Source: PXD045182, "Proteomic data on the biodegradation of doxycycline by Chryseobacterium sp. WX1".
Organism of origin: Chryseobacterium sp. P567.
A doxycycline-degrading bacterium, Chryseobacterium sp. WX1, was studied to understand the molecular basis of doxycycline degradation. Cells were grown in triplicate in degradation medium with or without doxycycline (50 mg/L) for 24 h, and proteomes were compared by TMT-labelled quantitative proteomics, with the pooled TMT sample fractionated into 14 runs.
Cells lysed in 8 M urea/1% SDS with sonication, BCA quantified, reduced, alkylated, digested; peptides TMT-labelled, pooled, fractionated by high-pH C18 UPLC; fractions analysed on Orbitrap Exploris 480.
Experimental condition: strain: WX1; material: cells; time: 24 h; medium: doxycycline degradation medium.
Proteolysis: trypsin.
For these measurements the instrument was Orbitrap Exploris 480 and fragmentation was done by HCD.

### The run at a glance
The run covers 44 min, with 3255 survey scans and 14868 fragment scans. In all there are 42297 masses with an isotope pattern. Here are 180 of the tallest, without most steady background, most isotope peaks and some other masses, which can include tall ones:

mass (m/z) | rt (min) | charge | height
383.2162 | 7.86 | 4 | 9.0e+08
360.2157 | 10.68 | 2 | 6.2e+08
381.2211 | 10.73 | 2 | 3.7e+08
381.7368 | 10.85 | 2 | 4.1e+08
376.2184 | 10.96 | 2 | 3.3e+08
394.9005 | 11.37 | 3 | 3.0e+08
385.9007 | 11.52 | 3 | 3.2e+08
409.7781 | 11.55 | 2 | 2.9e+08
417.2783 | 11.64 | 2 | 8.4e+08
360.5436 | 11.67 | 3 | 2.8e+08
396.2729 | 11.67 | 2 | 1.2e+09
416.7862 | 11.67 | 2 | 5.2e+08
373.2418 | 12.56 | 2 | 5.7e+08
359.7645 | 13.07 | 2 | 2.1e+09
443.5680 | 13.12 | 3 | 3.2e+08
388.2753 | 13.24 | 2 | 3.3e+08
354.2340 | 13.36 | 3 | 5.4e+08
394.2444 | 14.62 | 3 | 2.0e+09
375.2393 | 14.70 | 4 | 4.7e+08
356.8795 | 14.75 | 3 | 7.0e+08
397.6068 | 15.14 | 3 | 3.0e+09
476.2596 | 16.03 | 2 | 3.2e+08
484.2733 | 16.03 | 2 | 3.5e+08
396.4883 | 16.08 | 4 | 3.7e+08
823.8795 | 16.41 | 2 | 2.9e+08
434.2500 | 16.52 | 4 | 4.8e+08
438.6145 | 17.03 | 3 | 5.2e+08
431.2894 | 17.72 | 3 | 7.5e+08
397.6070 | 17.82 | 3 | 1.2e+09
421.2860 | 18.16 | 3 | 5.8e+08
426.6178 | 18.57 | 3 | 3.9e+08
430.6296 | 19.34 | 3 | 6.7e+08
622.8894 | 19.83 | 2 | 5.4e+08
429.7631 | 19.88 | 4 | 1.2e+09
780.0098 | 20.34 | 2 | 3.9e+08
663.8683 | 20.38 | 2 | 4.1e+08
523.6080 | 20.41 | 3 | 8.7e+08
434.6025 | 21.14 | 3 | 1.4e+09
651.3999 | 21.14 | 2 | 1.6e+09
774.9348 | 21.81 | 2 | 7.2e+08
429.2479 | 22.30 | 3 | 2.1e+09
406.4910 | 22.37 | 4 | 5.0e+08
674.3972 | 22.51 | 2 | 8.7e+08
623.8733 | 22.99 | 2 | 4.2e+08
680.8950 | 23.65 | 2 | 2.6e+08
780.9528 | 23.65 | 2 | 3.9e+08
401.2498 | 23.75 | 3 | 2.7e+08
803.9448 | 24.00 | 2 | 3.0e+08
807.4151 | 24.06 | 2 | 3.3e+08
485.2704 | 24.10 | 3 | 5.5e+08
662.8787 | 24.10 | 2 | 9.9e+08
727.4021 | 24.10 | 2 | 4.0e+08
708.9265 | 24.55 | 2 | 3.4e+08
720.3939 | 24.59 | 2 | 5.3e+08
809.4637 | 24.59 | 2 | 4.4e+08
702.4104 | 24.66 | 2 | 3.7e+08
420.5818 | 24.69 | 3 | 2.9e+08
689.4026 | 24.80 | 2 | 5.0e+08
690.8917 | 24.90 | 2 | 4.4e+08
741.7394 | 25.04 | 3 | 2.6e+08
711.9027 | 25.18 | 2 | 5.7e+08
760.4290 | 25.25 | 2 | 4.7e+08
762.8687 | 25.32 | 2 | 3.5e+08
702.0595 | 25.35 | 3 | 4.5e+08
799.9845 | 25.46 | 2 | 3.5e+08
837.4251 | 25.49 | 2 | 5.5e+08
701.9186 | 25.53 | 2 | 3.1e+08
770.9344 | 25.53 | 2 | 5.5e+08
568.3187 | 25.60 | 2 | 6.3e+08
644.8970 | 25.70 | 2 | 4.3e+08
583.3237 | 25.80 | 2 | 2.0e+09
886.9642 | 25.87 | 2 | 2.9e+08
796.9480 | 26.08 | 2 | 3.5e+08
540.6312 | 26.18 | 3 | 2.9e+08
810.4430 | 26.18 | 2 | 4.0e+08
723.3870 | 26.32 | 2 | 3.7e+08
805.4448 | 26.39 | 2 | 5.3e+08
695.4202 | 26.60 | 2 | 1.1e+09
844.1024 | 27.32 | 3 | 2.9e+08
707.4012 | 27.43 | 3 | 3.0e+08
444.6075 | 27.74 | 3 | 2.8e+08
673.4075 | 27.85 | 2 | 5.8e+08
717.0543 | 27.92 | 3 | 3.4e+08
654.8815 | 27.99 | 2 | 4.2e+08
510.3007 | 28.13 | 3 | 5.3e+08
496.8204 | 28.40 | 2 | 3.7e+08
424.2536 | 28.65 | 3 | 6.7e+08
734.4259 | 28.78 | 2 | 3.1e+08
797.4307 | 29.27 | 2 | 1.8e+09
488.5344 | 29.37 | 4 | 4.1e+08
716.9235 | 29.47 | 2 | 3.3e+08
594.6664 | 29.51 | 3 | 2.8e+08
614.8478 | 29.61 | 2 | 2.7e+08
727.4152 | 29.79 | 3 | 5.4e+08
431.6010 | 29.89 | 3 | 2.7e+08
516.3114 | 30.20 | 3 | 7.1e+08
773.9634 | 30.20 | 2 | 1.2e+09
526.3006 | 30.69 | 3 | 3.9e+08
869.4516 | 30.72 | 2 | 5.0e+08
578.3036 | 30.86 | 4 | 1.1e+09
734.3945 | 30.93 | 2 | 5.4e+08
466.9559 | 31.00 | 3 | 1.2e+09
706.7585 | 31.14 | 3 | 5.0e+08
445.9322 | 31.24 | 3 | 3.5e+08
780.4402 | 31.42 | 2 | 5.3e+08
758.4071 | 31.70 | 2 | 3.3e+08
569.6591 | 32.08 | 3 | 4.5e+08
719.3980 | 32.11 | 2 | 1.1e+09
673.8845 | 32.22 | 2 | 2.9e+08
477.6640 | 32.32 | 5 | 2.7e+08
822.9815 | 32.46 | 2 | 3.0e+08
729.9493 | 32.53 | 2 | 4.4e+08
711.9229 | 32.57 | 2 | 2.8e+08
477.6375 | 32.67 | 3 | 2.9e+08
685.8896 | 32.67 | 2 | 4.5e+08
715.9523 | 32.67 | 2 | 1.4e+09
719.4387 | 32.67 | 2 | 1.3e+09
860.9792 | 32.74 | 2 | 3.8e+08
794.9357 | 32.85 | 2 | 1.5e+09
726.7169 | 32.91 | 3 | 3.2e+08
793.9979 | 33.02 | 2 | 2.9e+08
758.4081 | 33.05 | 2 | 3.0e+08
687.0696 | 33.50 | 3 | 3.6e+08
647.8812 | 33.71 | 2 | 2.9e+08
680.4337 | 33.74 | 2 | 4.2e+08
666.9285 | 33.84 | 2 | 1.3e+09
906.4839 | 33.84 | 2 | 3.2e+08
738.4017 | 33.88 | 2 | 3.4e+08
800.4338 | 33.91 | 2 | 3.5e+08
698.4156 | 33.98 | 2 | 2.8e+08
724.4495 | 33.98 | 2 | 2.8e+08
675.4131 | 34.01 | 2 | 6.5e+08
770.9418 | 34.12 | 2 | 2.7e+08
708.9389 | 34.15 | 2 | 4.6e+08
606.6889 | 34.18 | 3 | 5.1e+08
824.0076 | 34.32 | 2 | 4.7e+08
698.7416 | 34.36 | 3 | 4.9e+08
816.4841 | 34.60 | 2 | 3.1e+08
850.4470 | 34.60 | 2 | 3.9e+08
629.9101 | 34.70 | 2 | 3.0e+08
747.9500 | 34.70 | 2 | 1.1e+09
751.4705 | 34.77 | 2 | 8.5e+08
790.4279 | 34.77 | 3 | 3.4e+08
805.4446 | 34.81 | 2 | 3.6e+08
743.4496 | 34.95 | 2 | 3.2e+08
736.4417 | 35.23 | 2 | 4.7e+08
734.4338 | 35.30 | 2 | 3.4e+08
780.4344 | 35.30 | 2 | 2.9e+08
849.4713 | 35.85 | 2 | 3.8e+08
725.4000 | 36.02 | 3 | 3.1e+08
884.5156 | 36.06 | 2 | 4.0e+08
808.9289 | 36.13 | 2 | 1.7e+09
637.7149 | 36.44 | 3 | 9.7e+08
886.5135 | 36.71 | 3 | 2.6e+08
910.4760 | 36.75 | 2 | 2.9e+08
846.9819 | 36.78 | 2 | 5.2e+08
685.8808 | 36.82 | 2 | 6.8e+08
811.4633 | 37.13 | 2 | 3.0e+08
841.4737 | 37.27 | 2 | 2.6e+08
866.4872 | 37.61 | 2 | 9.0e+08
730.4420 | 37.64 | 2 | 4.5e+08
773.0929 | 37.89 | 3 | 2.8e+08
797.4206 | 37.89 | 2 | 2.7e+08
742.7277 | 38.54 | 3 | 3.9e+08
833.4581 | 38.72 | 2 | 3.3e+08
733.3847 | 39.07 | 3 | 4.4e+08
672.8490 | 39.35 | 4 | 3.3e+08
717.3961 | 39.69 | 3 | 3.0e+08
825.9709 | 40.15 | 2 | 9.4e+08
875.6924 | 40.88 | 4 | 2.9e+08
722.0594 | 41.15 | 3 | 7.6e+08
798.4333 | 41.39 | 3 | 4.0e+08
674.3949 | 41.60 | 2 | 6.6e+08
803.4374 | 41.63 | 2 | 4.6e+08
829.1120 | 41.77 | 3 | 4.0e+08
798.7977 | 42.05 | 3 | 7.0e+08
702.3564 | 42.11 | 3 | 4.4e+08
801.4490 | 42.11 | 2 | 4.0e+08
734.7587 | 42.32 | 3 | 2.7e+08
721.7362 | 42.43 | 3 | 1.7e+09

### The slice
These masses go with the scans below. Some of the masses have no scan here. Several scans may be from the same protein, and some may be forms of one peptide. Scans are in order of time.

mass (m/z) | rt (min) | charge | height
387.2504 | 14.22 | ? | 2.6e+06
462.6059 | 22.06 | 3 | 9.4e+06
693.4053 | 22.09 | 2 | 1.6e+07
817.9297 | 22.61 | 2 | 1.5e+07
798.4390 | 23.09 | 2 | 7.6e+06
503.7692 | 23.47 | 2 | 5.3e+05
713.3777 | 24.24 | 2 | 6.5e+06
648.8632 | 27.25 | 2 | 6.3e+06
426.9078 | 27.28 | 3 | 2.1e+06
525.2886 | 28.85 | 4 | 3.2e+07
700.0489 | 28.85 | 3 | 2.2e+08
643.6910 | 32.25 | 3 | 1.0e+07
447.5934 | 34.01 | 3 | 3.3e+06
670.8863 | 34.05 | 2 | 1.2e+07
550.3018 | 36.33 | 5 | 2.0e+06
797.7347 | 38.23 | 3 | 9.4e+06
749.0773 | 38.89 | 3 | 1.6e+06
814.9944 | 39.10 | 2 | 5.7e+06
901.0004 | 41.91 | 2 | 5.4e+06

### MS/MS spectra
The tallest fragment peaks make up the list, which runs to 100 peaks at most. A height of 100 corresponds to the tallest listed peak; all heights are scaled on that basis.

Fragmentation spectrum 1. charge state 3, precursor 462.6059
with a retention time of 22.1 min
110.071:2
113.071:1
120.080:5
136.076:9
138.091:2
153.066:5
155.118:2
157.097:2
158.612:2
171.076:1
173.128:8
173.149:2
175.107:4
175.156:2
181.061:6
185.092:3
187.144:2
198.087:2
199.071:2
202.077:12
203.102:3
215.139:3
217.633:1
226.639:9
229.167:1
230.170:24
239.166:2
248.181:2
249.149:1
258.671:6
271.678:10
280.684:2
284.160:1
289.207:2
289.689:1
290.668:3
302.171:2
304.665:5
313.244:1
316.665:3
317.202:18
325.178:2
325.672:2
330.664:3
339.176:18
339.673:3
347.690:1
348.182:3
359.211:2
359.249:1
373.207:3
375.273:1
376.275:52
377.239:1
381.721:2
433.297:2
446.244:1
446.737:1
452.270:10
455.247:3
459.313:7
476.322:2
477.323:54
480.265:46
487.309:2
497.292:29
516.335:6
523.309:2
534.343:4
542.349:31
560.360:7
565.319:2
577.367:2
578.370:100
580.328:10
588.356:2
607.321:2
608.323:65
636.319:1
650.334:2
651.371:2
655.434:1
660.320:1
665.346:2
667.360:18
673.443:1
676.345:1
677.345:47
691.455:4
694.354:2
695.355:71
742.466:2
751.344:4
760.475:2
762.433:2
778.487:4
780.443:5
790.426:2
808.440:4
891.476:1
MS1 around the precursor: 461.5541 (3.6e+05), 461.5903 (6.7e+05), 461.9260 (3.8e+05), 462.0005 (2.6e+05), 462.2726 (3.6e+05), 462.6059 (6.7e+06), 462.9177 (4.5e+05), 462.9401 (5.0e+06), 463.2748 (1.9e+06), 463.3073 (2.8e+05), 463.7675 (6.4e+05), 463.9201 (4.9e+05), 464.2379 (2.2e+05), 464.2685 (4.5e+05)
Possible sequences:
1. [TMT6plex]-SYQSITTK[TMT6plex] 0.99
Marked peaks: {"578.370": "y(3)", "695.355": "b(4)", "608.323": "b(3)", "477.323": "y(2)", "376.275": "y(1)", "677.345": "b(4)-H2O", "480.265": "b(2)", "230.170": "cleaved tag", "667.360": "a(4)", "317.202": "b(1)", "580.328": "a(3)", "452.270": "a(2)", "136.076": "Imm-Y", "459.313": "y(2)-H2O", "560.360": "y(3)-H2O", "780.443": "a(5)", "778.487": "y(5)", "691.455": "y(4)", "175.107": "internal TT-CO", "808.440": "b(5)", "215.139": "internal IT", "203.102": "internal TT", "185.092": "internal TT-H2O", "289.207": "a(1)", "280.684": "y(3)-H2O++", "239.166": "y(2)++", "790.426": "b(5)-H2O", "760.475": "y(5)-H2O", "302.171": "internal SIT", "187.144": "internal IT-CO", "359.249": "y(1)-NH3", "891.476": "b(6)-H2O", "289.689": "y(3)++", "284.160": "internal SIT-H2O", "673.443": "y(4)-H2O"}

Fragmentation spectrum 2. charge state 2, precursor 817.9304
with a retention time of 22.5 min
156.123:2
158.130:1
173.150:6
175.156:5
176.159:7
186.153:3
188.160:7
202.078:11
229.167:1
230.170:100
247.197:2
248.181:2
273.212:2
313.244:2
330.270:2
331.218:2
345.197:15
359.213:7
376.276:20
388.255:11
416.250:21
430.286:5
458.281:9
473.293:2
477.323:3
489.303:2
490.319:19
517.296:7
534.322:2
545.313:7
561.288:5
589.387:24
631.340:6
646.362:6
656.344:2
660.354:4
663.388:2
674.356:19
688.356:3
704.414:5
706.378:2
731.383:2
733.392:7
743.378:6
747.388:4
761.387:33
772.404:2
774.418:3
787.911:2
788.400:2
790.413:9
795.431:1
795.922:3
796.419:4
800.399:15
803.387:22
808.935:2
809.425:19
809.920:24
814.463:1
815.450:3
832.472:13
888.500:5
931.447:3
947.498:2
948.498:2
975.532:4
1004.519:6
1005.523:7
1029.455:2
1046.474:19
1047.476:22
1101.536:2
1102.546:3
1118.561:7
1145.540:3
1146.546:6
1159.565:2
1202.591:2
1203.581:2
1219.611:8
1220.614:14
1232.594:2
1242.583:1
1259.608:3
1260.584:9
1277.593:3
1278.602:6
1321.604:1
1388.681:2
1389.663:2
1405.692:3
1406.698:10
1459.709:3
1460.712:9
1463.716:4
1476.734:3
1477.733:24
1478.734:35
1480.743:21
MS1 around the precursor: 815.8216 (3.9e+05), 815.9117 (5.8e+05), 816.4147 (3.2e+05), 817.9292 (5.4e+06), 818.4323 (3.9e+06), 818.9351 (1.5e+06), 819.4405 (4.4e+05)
Possible sequences:
1. [TMT6plex]-WTNGDQDVNK[TMT6plex] 0.99
Marked peaks: {"230.170": "cleaved tag", "589.387": "y(3)", "1047.476": "b(7) iso1", "803.387": "b(5)", "416.250": "b(1)", "376.276": "y(1)", "1046.474": "b(7)", "490.319": "y(2)", "832.472": "y(5)", "388.255": "a(1)", "1219.611": "y(9)", "1118.561": "y(8)", "1005.523": "y(7) iso1", "517.296": "b(2)", "631.340": "b(3)", "1004.519": "y(7)", "704.414": "y(4)", "815.450": "y(5)-NH3", "931.447": "b(6)", "1145.540": "b(8)", "688.356": "b(4)", "1029.455": "b(7)-NH3", "489.303": "a(2)", "473.293": "y(2)-NH3", "1202.591": "y(9)-NH3", "947.498": "y(6)", "1101.536": "y(8)-NH3", "814.463": "y(5)-H2O"}

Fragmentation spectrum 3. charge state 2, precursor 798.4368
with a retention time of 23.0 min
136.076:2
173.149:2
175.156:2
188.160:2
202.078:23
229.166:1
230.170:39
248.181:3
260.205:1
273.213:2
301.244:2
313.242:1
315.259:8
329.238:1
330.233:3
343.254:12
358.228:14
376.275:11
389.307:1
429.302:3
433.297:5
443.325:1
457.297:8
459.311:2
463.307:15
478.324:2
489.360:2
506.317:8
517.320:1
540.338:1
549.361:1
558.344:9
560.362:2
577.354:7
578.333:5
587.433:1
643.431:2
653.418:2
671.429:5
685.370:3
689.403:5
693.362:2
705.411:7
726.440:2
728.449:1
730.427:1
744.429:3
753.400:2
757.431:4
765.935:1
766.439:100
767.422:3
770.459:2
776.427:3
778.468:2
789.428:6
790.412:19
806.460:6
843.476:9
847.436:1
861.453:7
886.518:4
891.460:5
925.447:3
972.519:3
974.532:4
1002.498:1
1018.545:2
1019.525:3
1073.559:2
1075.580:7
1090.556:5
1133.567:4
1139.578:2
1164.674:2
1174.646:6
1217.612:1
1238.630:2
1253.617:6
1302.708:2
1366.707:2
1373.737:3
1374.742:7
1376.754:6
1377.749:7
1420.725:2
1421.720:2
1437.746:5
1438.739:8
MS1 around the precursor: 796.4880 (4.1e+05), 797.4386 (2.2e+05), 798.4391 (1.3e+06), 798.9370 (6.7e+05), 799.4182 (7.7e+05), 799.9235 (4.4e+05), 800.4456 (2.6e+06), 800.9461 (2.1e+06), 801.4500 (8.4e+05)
Possible sequences:
1. [TMT6plex]-QVTIGDETM[Oxidation]K[TMT6plex] 0.95
Marked peaks: {"766.439": "precursor-CH4SO++", "230.170": "cleaved tag", "358.228": "b(1)", "376.275": "y(1)", "843.476": "b(6)", "558.344": "b(3)", "457.297": "b(2)", "1075.580": "y(8)-CH4SO", "861.453": "y(6)-CH4SO", "1174.646": "y(9)-CH4SO", "789.428": "precursor-H2O++", "671.429": "b(4)", "689.403": "y(4)-CH4SO", "974.532": "y(7)-CH4SO", "330.233": "a(1)", "429.302": "a(2)", "972.519": "b(7)", "925.447": "y(6)", "560.362": "y(3)-CH4SO", "1073.559": "b(8)", "459.311": "y(2)-CH4SO", "1139.578": "y(8)", "643.431": "a(4)", "753.400": "y(4)", "653.418": "b(4)-H2O", "540.338": "b(3)-H2O", "728.449": "b(5)"}

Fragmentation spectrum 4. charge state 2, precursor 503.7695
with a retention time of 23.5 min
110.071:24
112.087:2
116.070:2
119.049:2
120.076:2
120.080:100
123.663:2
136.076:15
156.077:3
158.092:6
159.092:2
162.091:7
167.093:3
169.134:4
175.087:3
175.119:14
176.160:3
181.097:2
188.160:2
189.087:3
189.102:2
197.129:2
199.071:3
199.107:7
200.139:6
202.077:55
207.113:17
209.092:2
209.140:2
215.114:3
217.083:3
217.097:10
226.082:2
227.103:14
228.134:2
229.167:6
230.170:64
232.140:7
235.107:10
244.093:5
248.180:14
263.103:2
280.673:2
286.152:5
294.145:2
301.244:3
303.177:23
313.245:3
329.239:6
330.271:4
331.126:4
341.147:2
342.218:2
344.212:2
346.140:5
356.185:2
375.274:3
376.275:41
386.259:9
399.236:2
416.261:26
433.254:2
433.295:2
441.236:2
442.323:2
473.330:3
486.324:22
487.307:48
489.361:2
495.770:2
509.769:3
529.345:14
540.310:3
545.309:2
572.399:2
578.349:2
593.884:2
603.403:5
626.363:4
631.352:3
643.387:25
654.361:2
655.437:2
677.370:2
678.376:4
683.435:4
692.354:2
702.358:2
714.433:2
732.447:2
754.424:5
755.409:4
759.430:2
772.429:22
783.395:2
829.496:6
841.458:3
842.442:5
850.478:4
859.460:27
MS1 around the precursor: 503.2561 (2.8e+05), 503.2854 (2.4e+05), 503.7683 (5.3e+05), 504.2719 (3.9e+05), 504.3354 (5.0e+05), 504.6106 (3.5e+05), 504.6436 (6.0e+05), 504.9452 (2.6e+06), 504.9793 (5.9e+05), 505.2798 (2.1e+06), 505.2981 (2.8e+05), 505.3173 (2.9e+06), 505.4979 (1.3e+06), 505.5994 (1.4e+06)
Possible sequences:
1. FSENLLAGR 0.99
Marked peaks: {"120.080": "Imm-F", "859.460": "y(8)", "416.261": "y(4)", "643.387": "y(6)", "303.177": "y(3)", "772.429": "y(7)", "207.113": "a(2)", "175.119": "y(1)", "529.345": "y(5)", "217.097": "b(2)-H2O", "235.107": "b(2)", "232.140": "y(2)", "200.139": "internal NL-CO", "158.092": "y(1)-NH3", "286.152": "y(3)-NH3", "754.424": "y(7)-H2O", "244.093": "internal EN", "842.442": "y(8)-NH3", "346.140": "b(3)-H2O", "755.409": "y(7)-NH3", "626.363": "y(6)-NH3", "331.126": "internal SEN", "217.083": "internal SE", "215.114": "y(2)-NH3", "199.071": "internal SE-H2O", "841.458": "y(8)-H2O", "189.087": "internal SE-CO", "228.134": "internal NL", "226.082": "internal EN-H2O", "112.087": "Imm-R-NH3", "399.236": "y(4)-NH3"}

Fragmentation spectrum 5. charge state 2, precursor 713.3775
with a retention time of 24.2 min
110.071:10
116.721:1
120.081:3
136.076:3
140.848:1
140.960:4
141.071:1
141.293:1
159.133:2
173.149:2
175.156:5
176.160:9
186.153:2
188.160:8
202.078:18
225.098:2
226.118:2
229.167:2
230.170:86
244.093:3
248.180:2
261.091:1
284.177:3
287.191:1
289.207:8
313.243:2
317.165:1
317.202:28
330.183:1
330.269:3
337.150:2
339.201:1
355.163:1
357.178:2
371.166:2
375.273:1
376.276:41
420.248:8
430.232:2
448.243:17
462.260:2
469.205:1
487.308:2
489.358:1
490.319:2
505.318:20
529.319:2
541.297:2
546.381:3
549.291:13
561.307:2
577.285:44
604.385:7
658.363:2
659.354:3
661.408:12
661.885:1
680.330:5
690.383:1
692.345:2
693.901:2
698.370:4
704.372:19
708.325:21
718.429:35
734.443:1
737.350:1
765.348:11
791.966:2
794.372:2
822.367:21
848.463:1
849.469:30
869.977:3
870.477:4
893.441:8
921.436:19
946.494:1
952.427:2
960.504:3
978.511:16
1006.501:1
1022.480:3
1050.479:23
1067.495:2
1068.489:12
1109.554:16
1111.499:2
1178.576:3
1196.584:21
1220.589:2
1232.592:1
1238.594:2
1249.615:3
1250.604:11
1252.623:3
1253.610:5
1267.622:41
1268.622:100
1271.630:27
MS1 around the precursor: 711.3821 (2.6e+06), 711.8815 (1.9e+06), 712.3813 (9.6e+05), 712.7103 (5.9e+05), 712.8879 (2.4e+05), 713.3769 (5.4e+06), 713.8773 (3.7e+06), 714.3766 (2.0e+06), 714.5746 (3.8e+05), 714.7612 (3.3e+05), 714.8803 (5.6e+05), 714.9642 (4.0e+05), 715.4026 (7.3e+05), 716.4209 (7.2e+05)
Possible sequences:
1. [TMT6plex]-SMEMGGVEK[TMT6plex] 0.99
Marked peaks: {"230.170": "cleaved tag", "577.285": "b(3)", "376.276": "y(1)", "718.429": "y(5)", "849.469": "y(6)", "317.202": "b(1)", "1050.479": "b(8)", "708.325": "b(4)", "822.367": "b(6)", "505.318": "y(2)", "704.372": "precursor-H2O++", "921.436": "b(7)", "448.243": "b(2)", "978.511": "y(7)", "1109.554": "y(8)", "549.291": "a(3)", "661.408": "y(4)", "765.348": "b(5)", "289.207": "a(1)", "893.441": "a(7)", "420.248": "a(2)", "604.385": "y(3)", "680.330": "a(4)", "960.504": "y(7)-H2O", "1022.480": "a(8)", "487.308": "y(2)-H2O", "794.372": "a(6)", "430.232": "b(2)-H2O", "261.091": "internal ME", "737.350": "a(5)"}

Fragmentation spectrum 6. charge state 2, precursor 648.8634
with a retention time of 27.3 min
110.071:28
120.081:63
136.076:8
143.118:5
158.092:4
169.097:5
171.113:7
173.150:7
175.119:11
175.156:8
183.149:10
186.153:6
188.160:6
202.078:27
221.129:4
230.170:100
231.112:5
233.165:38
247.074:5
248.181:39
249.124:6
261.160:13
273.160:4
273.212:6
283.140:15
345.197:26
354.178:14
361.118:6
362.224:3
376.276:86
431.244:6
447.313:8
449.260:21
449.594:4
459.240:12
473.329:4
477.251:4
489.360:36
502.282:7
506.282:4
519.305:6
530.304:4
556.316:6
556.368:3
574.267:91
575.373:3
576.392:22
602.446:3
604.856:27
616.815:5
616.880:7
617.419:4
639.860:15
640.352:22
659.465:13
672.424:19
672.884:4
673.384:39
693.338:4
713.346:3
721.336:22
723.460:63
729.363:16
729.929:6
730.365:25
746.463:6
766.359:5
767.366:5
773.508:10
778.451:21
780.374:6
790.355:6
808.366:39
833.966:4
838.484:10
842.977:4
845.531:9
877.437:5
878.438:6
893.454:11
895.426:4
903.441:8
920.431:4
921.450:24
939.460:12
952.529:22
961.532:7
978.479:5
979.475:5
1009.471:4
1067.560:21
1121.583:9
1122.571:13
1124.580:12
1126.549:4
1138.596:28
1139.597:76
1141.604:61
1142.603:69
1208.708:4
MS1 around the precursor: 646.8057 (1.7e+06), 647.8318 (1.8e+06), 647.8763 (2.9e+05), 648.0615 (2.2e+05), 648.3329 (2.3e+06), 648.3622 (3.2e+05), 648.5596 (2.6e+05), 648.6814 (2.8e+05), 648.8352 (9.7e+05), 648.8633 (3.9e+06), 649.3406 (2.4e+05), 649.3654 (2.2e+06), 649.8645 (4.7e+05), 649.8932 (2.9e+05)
Possible sequences:
1. [TMT6plex]-DNDFSIK[TMT6plex] 0.90
Marked peaks: {"230.170": "cleaved tag", "574.267": "b(3)", "376.276": "y(1)", "723.460": "y(4)", "120.081": "Imm-F", "808.366": "b(5)", "489.360": "y(2)", "345.197": "b(1)", "921.450": "b(6)", "721.336": "b(4)", "576.392": "y(3)", "952.529": "y(6)", "640.352": "precursor-NH3++", "639.860": "precursor-H2O++", "459.240": "b(2)", "893.454": "a(6)", "838.484": "y(5)", "903.441": "b(6)-H2O", "431.244": "a(2)", "790.355": "b(5)-H2O", "780.374": "a(5)", "693.338": "a(4)"}

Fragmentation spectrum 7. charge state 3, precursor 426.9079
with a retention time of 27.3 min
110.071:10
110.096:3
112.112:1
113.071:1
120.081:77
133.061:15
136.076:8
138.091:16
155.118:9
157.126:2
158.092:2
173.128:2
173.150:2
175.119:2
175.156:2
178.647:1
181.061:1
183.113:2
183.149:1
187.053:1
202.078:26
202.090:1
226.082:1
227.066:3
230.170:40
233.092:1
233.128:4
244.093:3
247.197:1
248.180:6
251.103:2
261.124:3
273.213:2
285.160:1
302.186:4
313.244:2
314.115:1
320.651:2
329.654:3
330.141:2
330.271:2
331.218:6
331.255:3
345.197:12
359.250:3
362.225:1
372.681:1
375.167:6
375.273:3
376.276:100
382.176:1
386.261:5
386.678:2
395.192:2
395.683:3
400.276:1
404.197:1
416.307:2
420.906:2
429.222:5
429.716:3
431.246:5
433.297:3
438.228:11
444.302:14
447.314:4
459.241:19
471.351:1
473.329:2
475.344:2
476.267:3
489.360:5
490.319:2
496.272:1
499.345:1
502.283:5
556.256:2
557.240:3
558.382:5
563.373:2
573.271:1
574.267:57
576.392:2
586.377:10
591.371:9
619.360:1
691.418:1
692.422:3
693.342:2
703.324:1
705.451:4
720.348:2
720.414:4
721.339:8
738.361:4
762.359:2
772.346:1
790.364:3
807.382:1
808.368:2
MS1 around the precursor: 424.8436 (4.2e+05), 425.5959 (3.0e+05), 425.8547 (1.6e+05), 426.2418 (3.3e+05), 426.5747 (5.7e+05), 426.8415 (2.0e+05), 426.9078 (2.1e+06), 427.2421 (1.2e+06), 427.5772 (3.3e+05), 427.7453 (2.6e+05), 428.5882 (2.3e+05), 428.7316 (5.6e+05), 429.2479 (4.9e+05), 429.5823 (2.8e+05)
Relative to scan 6, this peptide measures about 18.01 Da lighter. Shared peaks include that scan's b(1), b(2), b(3), b(4), y(1) and y(2). Shifted by that mass: scan 6's b(5) to 790.364, y(3) to 558.382, y(4) to 705.451.
Possible sequences:
1. [TMT6plex]-DNDFS[Dehydrated]IK[TMT6plex] 0.90
Marked peaks: {"376.276": "y(1)", "120.081": "Imm-F", "574.267": "b(3)", "230.170": "cleaved tag", "459.241": "b(2)", "345.197": "b(1)", "155.118": "internal S[Dehydrated]I-CO", "721.339": "b(4)", "558.382": "y(3)", "431.246": "a(2)", "489.360": "y(2)", "705.451": "y(4)", "359.250": "y(1)-NH3", "790.364": "b(5)", "557.240": "b(3)-NH3", "183.113": "internal S[Dehydrated]I", "693.342": "a(4)", "762.359": "a(5)", "556.256": "b(3)-H2O", "420.906": "precursor-H2O+++", "772.346": "b(5)-H2O", "471.351": "y(2)-H2O", "703.324": "b(4)-H2O"}

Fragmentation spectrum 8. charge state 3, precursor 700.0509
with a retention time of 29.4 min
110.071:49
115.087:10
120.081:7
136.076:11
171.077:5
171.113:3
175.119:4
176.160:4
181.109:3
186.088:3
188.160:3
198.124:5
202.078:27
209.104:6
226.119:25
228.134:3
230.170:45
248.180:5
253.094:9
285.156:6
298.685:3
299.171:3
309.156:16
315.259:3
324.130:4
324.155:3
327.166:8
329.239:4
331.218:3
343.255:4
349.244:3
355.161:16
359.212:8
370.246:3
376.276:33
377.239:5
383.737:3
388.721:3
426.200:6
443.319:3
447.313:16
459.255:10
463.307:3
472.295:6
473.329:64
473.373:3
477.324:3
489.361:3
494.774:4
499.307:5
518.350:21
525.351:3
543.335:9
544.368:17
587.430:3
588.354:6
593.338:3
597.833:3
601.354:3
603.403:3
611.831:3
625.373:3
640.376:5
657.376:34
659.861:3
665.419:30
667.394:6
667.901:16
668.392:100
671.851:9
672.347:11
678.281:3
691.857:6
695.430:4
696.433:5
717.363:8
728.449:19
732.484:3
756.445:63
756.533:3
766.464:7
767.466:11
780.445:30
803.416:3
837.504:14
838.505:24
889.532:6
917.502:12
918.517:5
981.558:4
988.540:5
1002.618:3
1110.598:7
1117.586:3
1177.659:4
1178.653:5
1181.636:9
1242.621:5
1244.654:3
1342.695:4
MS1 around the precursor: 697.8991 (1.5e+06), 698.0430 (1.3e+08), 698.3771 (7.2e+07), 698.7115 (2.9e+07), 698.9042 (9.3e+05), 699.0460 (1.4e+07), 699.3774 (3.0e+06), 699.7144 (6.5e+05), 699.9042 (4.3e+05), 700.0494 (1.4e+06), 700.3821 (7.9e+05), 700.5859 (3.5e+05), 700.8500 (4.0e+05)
Possible sequences:
1. [TMT6plex]-ELAGGVPQEAHDFAAK[TMT6plex] 0.99
Marked peaks: {"756.445": "b(6)", "110.071": "Imm-H", "230.170": "cleaved tag", "657.376": "b(5)", "376.276": "y(1)", "780.445": "y(5)", "665.419": "y(4)", "518.350": "y(3)", "728.449": "a(6)", "447.313": "y(2)", "355.161": "internal PQE", "917.502": "y(6)", "672.347": "y(10)++ iso1", "459.255": "y(6)++", "1181.636": "b(10)", "671.851": "y(10)++", "543.335": "b(3)", "717.363": "b(12)++", "359.212": "b(1)", "120.081": "Imm-F", "1110.598": "b(9)", "285.156": "internal AGGV", "472.295": "b(2)", "426.200": "internal PQEA", "988.540": "y(7)", "494.774": "y(7)++", "1342.695": "y(10)", "324.130": "internal AHD", "981.558": "b(8)", "1117.586": "y(8)", "299.171": "internal LAGG", "331.218": "a(1)", "186.088": "internal AGG", "678.281": "internal PQEAHD"}

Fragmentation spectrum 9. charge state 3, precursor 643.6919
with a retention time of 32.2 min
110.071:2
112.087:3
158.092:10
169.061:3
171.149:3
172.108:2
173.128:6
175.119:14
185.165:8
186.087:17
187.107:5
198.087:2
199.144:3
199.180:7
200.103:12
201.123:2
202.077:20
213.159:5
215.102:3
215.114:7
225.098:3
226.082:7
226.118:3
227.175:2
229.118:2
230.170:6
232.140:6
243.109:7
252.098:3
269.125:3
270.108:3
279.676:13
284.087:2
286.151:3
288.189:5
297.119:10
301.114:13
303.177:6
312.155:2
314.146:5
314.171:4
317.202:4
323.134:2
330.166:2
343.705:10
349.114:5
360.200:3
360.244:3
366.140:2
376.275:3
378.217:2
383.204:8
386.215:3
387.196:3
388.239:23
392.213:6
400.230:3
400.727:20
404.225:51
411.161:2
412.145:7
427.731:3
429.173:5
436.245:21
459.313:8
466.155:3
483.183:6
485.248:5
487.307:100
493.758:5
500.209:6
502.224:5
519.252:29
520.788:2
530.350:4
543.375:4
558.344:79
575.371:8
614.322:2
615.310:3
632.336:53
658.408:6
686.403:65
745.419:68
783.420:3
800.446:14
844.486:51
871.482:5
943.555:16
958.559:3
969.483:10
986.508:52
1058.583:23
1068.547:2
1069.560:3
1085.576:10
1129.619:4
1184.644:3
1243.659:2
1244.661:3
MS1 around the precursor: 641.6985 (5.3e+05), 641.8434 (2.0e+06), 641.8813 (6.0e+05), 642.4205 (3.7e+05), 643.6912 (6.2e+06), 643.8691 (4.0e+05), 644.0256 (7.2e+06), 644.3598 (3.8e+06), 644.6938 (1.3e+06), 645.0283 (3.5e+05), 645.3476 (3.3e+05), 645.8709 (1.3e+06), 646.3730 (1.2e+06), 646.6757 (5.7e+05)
Possible sequences:
1. [TMT6plex]-SAVAQNADVVIIDTAGR 0.99
Marked peaks: {"487.307": "b(3)", "558.344": "b(4)", "745.419": "y(7)", "686.403": "b(5)", "632.336": "y(6)", "986.508": "b(8)", "404.225": "y(4)", "844.486": "y(8)", "519.252": "y(5)", "388.239": "b(2)", "1058.583": "y(10)", "186.087": "internal NA", "943.555": "y(9)", "175.119": "y(1)", "800.446": "b(6)", "301.114": "internal NAD", "200.103": "internal AQ", "158.092": "y(1)-NH3", "969.483": "b(8)-NH3", "1085.576": "b(9)", "459.313": "a(3)", "185.165": "internal VI-CO", "243.109": "internal QN", "199.180": "internal II-CO", "215.114": "y(2)-NH3", "232.140": "y(2)", "230.170": "cleaved tag", "658.408": "a(5)", "303.177": "y(3)", "871.482": "b(7)", "187.107": "internal DV-CO", "429.173": "internal QNAD", "314.146": "internal AQN", "213.159": "internal VI", "502.224": "y(5)-NH3", "317.202": "b(1)", "314.171": "internal DVV", "1129.619": "y(11)", "530.350": "a(4)", "171.149": "internal VV-CO", "783.420": "b(6)-NH3", "286.151": "y(3)-NH3", "1184.644": "b(10)", "215.102": "internal DV", "199.144": "internal VV", "386.215": "y(4)-H2O", "112.087": "Imm-R-NH3", "387.196": "y(4)-NH3", "360.244": "a(2)", "1244.661": "y(12) iso1", "615.310": "y(6)-NH3", "1068.547": "b(9)-NH3", "614.322": "y(6)-H2O", "520.788": "y(10)-H2O++", "229.118": "internal ID", "330.166": "internal IDT", "172.108": "internal AQ-CO", "227.175": "internal II", "1243.659": "y(12)", "312.155": "internal IDT-H2O", "201.123": "internal ID-CO"}

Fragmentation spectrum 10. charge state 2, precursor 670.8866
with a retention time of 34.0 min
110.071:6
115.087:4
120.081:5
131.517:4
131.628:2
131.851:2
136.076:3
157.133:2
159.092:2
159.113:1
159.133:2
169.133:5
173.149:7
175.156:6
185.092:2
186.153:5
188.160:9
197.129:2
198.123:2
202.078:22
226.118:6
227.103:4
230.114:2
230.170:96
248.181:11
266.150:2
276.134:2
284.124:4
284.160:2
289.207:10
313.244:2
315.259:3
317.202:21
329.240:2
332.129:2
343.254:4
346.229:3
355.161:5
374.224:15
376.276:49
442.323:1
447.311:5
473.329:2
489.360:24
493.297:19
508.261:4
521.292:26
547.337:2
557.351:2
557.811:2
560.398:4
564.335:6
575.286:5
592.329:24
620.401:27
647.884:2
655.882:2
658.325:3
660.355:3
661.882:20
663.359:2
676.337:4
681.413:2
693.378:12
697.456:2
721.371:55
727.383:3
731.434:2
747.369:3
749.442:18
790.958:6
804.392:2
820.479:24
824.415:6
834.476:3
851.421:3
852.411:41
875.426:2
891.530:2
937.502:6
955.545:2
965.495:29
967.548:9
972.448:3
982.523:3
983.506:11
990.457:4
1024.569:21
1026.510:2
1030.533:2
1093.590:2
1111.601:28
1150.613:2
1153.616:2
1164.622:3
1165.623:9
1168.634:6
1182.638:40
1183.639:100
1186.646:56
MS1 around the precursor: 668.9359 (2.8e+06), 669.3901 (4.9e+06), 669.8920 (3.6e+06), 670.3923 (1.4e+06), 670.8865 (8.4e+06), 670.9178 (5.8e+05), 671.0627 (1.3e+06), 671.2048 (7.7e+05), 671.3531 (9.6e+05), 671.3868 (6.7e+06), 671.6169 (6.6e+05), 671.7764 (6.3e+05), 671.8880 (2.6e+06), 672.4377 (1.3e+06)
Possible sequences:
1. [TMT6plex]-SGFAEMLK[TMT6plex] 0.99
Marked peaks: {"230.170": "cleaved tag", "721.371": "b(5)", "376.276": "y(1)", "852.411": "b(6)", "965.495": "b(7)", "620.401": "y(3)", "521.292": "b(3)", "489.360": "y(2)", "592.329": "b(4)", "820.479": "y(5)", "1024.569": "y(7)", "317.202": "b(1)", "661.882": "precursor-H2O++", "493.297": "a(3)", "749.442": "y(4)", "374.224": "b(2)", "693.378": "a(5)", "289.207": "a(1)", "967.548": "y(6)", "937.502": "a(7)", "564.335": "a(4)", "824.415": "a(6)", "120.081": "Imm-F", "346.229": "a(2)", "731.434": "y(4)-H2O", "332.129": "internal AEM", "276.134": "internal GFA"}

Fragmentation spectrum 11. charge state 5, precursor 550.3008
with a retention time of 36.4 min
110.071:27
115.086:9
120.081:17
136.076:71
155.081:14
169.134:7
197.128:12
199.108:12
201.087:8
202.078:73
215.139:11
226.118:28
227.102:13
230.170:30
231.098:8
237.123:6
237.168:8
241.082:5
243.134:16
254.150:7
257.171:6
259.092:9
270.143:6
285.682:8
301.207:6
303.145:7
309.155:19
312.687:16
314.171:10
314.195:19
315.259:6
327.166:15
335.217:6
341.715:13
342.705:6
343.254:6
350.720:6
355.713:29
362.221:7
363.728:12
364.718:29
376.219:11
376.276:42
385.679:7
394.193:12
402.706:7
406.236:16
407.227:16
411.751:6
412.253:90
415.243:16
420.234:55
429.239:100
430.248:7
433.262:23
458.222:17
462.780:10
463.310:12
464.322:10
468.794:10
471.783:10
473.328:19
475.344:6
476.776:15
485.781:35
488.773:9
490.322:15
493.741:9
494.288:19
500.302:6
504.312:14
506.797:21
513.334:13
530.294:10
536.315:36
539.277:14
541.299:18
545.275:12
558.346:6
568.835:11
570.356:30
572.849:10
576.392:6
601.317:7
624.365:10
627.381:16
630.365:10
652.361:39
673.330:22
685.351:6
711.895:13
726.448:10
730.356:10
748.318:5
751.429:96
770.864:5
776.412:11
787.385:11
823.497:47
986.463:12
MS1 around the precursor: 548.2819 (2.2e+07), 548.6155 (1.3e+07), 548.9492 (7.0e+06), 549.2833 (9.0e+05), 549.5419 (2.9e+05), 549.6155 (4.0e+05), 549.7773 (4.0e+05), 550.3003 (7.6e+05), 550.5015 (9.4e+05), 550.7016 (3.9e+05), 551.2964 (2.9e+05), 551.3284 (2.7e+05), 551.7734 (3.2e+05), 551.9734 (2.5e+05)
Possible sequences:
1. [TMT6plex]-HN[Deamidated]GIVPQTYEELEALPGVGHK[TMT6plex] 0.95
Marked peaks: {"751.429": "b(5)", "412.253": "y(6)++", "136.076": "Imm-Y", "823.497": "y(6)", "376.276": "y(1)", "652.361": "b(4)", "230.170": "cleaved tag", "570.356": "y(3)", "110.071": "Imm-H", "309.155": "internal PQT-H2O", "327.166": "internal PQT", "504.312": "y(8)++", "539.277": "b(3)", "513.334": "y(2)", "363.728": "y(5)++", "568.835": "y(9)++", "376.219": "b(5)++", "468.794": "y(7)++", "314.171": "internal LEA", "624.365": "a(4)", "530.294": "b(8)-H2O++", "726.448": "y(5)", "488.773": "b(7)++", "285.682": "y(3)++", "254.150": "internal PGV", "685.351": "b(10)++", "257.171": "y(2)++", "335.217": "y(4)++", "270.143": "b(3)++", "748.318": "internal PQTYEE"}

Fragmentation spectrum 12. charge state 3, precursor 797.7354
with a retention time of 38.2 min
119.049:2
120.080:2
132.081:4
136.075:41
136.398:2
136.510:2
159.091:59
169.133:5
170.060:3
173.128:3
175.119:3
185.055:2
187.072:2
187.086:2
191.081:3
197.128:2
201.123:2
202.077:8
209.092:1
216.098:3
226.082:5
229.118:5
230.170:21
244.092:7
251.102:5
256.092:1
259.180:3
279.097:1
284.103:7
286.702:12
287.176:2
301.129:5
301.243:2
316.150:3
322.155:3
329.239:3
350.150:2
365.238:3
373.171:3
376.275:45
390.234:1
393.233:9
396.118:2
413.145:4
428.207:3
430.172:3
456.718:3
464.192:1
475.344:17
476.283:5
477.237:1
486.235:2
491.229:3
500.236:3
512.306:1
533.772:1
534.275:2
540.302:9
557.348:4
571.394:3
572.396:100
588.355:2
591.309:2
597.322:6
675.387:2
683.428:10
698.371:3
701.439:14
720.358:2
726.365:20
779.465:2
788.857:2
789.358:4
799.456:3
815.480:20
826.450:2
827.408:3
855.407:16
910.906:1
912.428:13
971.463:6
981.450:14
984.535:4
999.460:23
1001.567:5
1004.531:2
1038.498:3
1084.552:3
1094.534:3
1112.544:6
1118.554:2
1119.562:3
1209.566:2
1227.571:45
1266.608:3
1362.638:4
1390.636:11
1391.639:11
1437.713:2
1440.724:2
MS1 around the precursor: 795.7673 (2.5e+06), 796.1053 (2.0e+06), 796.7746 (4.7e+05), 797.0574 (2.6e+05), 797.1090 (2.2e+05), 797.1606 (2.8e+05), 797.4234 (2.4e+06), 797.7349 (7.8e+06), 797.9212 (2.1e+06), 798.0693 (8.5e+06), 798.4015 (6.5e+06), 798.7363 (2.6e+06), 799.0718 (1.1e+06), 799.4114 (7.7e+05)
Possible sequences:
1. [TMT6plex]-YFGEEGSIDYWNEPVK[TMT6plex] 0.99
Marked peaks: {"572.396": "y(3)", "159.091": "Imm-W", "1227.571": "b(9)", "376.275": "y(1)", "136.075": "Imm-Y", "999.460": "b(7)", "230.170": "cleaved tag", "815.480": "y(5)", "726.365": "b(4)", "475.344": "y(2)", "855.407": "b(5)", "981.450": "b(7)-H2O", "701.439": "y(4)", "912.428": "b(6)", "286.702": "y(3)++", "1391.639": "b(10) iso1", "1390.636": "b(10)", "683.428": "y(4)-H2O", "393.233": "b(1)", "540.302": "b(2)", "244.092": "internal NE", "597.322": "b(3)", "971.463": "a(7)", "1112.544": "b(8)", "169.133": "internal PV-CO", "301.129": "internal WN", "1001.567": "y(6)", "251.102": "internal DY-CO", "226.082": "internal NE-H2O", "229.118": "internal ID", "984.535": "y(6)-NH3", "1362.638": "a(10)", "430.172": "internal WNE", "1094.534": "b(8)-H2O", "322.155": "internal YW-CO", "827.408": "a(5)", "316.150": "internal SID", "373.171": "internal GSID", "698.371": "a(4)", "216.098": "internal NE-CO", "173.128": "internal SI-CO", "1084.552": "a(8)", "365.238": "a(1)", "1209.566": "b(9)-H2O", "201.123": "internal SI", "350.150": "internal YW", "197.128": "internal PV", "120.080": "Imm-F", "187.072": "internal GE", "464.192": "internal YWN", "512.306": "a(2)", "279.097": "internal DY"}

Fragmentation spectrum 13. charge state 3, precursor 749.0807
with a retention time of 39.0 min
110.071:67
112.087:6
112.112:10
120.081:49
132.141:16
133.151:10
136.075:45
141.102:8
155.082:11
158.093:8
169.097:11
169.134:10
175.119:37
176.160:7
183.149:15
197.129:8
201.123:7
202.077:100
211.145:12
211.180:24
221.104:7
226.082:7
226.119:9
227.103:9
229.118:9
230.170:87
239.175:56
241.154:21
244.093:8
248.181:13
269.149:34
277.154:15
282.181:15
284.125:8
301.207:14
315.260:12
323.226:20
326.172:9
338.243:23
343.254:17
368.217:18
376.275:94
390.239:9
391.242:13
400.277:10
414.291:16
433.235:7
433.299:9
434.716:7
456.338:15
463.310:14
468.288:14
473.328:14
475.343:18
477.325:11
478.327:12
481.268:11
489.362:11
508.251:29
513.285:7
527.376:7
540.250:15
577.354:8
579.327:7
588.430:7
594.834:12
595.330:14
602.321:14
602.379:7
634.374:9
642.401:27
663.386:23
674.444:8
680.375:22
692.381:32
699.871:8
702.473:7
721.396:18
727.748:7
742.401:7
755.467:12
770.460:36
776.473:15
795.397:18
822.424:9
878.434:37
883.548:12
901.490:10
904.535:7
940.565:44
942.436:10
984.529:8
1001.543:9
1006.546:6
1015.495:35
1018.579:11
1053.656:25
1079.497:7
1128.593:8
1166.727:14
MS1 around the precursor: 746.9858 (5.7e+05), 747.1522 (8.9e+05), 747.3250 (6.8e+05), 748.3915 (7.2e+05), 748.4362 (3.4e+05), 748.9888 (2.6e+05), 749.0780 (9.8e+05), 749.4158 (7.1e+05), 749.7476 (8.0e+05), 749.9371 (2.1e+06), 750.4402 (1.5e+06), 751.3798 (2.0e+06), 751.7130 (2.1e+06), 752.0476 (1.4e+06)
Possible sequences:
1. [TMT6plex]-IIADQLGLIHM[Oxidation]DTGALYR 0.99
Marked peaks: {"230.170": "cleaved tag", "110.071": "Imm-H", "136.075": "Imm-Y", "940.565": "b(7)", "175.119": "y(1)", "878.434": "y(8)-CH4SO", "770.460": "b(5)", "1015.495": "y(9)-CH4SO", "508.251": "y(9)-CH4SO++", "642.401": "b(4)", "1053.656": "b(8)", "680.375": "y(6)", "795.397": "y(7)", "343.254": "b(1)", "456.338": "b(2)", "540.250": "y(9)++", "1166.727": "b(9)", "883.548": "b(6)", "315.260": "a(1)", "942.436": "y(8)", "158.093": "y(1)-NH3", "1079.497": "y(9)", "727.748": "precursor-CH4SO+++", "579.327": "y(5)", "527.376": "b(3)", "112.087": "Imm-R-NH3"}

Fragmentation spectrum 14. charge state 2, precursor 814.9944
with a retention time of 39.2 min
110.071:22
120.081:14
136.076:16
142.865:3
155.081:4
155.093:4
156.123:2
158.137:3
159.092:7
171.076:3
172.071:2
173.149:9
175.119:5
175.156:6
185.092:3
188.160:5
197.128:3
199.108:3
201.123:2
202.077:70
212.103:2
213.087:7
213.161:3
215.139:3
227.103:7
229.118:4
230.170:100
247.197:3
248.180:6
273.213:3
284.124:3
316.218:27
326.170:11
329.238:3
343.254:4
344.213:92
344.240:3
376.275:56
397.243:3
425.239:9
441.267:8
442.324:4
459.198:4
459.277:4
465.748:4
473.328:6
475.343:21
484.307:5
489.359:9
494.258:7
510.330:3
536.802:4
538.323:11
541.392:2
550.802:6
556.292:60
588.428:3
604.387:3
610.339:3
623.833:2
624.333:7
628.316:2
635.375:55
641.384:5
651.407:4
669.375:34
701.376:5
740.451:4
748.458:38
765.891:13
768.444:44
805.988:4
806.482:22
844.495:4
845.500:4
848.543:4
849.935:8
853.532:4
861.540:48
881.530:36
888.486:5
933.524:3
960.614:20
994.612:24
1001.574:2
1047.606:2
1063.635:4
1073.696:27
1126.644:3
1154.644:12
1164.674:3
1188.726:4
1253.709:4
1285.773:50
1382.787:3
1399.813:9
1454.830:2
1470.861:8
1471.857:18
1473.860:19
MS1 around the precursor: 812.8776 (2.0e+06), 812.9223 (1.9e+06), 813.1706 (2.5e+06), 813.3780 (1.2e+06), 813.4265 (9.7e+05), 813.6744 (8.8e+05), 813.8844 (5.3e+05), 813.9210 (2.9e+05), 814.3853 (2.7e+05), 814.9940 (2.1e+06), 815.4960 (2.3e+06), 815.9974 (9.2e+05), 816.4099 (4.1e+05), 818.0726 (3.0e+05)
Possible sequences:
1. [TMT6plex]-NPDLVLIC[Carbamidomethyl]VK[TMT6plex] 0.99
Marked peaks: {"230.170": "cleaved tag", "344.213": "b(1)", "556.292": "b(3)", "376.275": "y(1)", "635.375": "y(3)", "1285.773": "y(9)", "861.540": "y(5)", "768.444": "b(5)", "748.458": "y(4)", "881.530": "b(6)", "669.375": "b(4)", "316.218": "a(1)", "1073.696": "y(7)", "994.612": "b(7)", "806.482": "precursor-NH3++", "475.343": "y(2)", "960.614": "y(6)", "1154.644": "b(8)", "326.170": "internal PDL", "538.323": "internal PDLVL", "425.239": "internal PDLV", "441.267": "b(2)", "213.087": "internal PD", "641.384": "a(4)", "740.451": "a(5)", "805.988": "precursor-H2O++", "1188.726": "y(8)", "229.118": "internal DL", "651.407": "internal PDLVLI", "1253.709": "b(9)", "853.532": "a(6)", "213.161": "internal LV", "185.092": "internal PD-CO", "1126.644": "a(8)", "201.123": "internal DL-CO"}

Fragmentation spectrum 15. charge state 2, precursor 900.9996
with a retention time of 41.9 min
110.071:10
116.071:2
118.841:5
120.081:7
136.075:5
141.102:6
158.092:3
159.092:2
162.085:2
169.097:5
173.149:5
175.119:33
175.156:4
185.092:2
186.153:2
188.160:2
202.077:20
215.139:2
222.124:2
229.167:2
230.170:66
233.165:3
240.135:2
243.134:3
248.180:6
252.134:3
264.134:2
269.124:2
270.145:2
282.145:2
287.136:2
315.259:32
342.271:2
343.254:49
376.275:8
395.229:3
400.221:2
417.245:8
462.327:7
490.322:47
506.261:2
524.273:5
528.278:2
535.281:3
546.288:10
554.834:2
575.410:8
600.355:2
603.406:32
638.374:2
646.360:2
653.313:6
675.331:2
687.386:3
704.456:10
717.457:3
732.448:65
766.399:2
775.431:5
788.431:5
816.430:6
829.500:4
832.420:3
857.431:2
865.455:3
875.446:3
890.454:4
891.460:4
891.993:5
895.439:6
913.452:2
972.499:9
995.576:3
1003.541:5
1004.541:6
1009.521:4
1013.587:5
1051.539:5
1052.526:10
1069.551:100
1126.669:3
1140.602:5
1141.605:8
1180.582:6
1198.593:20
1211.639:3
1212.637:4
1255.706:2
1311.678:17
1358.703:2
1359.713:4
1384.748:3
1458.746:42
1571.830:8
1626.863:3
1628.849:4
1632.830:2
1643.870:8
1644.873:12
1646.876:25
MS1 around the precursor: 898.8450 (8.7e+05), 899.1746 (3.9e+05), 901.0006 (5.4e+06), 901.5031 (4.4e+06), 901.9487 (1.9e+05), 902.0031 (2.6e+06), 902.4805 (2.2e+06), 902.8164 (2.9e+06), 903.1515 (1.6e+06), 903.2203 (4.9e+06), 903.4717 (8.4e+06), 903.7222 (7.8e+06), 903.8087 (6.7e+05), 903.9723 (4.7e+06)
Possible sequences:
1. [TMT6plex]-IFIEPPSIEELER 0.99
Marked peaks: {"1069.551": "y(9)", "230.170": "cleaved tag", "732.448": "b(4)", "343.254": "b(1)", "490.322": "b(2)", "1458.746": "y(12)", "175.119": "y(1)", "315.259": "a(1)", "603.406": "b(3)", "1198.593": "y(10)", "1311.678": "y(11)", "1052.526": "y(9)-NH3", "546.288": "y(4)", "704.456": "a(4)", "972.499": "y(8)", "417.245": "y(3)", "575.410": "a(3)", "120.081": "Imm-F", "462.327": "a(2)", "1180.582": "y(10)-H2O", "653.313": "internal PPSIEE", "891.993": "precursor-H2O++", "1051.539": "y(9)-H2O", "1013.587": "b(7)", "524.273": "internal PPSIE", "829.500": "b(5)", "243.134": "internal IE", "158.092": "y(1)-NH3", "395.229": "internal PPSI", "1384.748": "b(10)", "995.576": "b(7)-H2O", "1126.669": "b(8)", "875.446": "y(7)", "535.281": "y(9)++", "400.221": "y(3)-NH3", "282.145": "internal PPS", "1255.706": "b(9)", "675.331": "y(5)", "264.134": "internal PPS-H2O", "215.139": "internal IE-CO", "185.092": "internal PS", "287.136": "y(2)-NH3", "528.278": "y(4)-H2O", "857.431": "y(7)-H2O"}

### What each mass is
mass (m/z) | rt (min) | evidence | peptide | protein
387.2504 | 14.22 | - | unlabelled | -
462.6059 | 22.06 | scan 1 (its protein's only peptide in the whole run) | [TMT6plex]-SYQSITTK[TMT6plex] | T9SS type A sorting domain-containing protein (A0A411DQ80) (rests on one peptide)
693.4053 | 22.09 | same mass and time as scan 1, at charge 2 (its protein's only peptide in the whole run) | [TMT6plex]-SYQSITTK[TMT6plex] | T9SS type A sorting domain-containing protein (A0A411DQ80) (rests on one peptide)
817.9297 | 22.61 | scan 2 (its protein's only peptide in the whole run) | [TMT6plex]-WTNGDQDVNK[TMT6plex] | Uncharacterized protein (A0A1N7QJ54) (rests on one peptide)
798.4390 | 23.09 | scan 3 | [TMT6plex]-QVTIGDETM[Oxidation]K[TMT6plex] | MoxR family ATPase (A0A1Z3W3W2)
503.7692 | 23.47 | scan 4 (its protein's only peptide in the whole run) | FSENLLAGR | histidine kinase (A0A411DN82) (rests on one peptide)
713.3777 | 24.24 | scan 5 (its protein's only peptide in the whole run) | [TMT6plex]-SMEMGGVEK[TMT6plex] | Glycosyl transferase family 1 (A0A0N0IWQ7) (rests on one peptide)
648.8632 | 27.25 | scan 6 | [TMT6plex]-DNDFSIK[TMT6plex] | MoxR family ATPase (A0A1Z3W3W2)
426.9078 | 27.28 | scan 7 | [TMT6plex]-DNDFS[Dehydrated]IK[TMT6plex] | MoxR family ATPase (A0A1Z3W3W2)
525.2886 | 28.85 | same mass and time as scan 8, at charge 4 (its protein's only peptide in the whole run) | [TMT6plex]-ELAGGVPQEAHDFAAK[TMT6plex] | NADPH-dependent oxidoreductase (A0AAD0YQ75) (rests on one peptide)
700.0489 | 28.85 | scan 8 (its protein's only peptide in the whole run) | [TMT6plex]-ELAGGVPQEAHDFAAK[TMT6plex] | NADPH-dependent oxidoreductase (A0AAD0YQ75) (rests on one peptide)
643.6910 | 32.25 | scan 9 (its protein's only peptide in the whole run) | [TMT6plex]-SAVAQNADVVIIDTAGR | ftsY (rests on one peptide)
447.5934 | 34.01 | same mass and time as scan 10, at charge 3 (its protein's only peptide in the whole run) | [TMT6plex]-SGFAEMLK[TMT6plex] | aroB (rests on one peptide)
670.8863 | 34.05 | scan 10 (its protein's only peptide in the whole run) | [TMT6plex]-SGFAEMLK[TMT6plex] | aroB (rests on one peptide)
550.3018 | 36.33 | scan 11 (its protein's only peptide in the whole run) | [TMT6plex]-HN[Deamidated]GIVPQTYEELEALPGVGHK[TMT6plex] | nth (rests on one peptide)
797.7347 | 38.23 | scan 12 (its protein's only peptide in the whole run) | [TMT6plex]-YFGEEGSIDYWNEPVK[TMT6plex] | OmpA family protein (A0AAD0YV31) (rests on one peptide)
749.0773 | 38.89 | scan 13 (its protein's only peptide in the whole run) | [TMT6plex]-IIADQLGLIHM[Oxidation]DTGALYR | cmk (rests on one peptide)
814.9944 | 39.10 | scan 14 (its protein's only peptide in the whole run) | [TMT6plex]-NPDLVLIC[Carbamidomethyl]VK[TMT6plex] | 2-dehydropantoate 2-reductase (A0A411DSV1) (rests on one peptide)
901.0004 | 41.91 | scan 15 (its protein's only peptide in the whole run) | [TMT6plex]-IFIEPPSIEELER | gmk (rests on one peptide)

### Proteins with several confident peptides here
- Scans 3, 6 and 7: 2 peptides of MoxR family ATPase (EG352_09265, A0A1Z3W3W2, Chryseobacterium indologenes). These scans cover residues 104-110 and 143-152 of its 334 residues.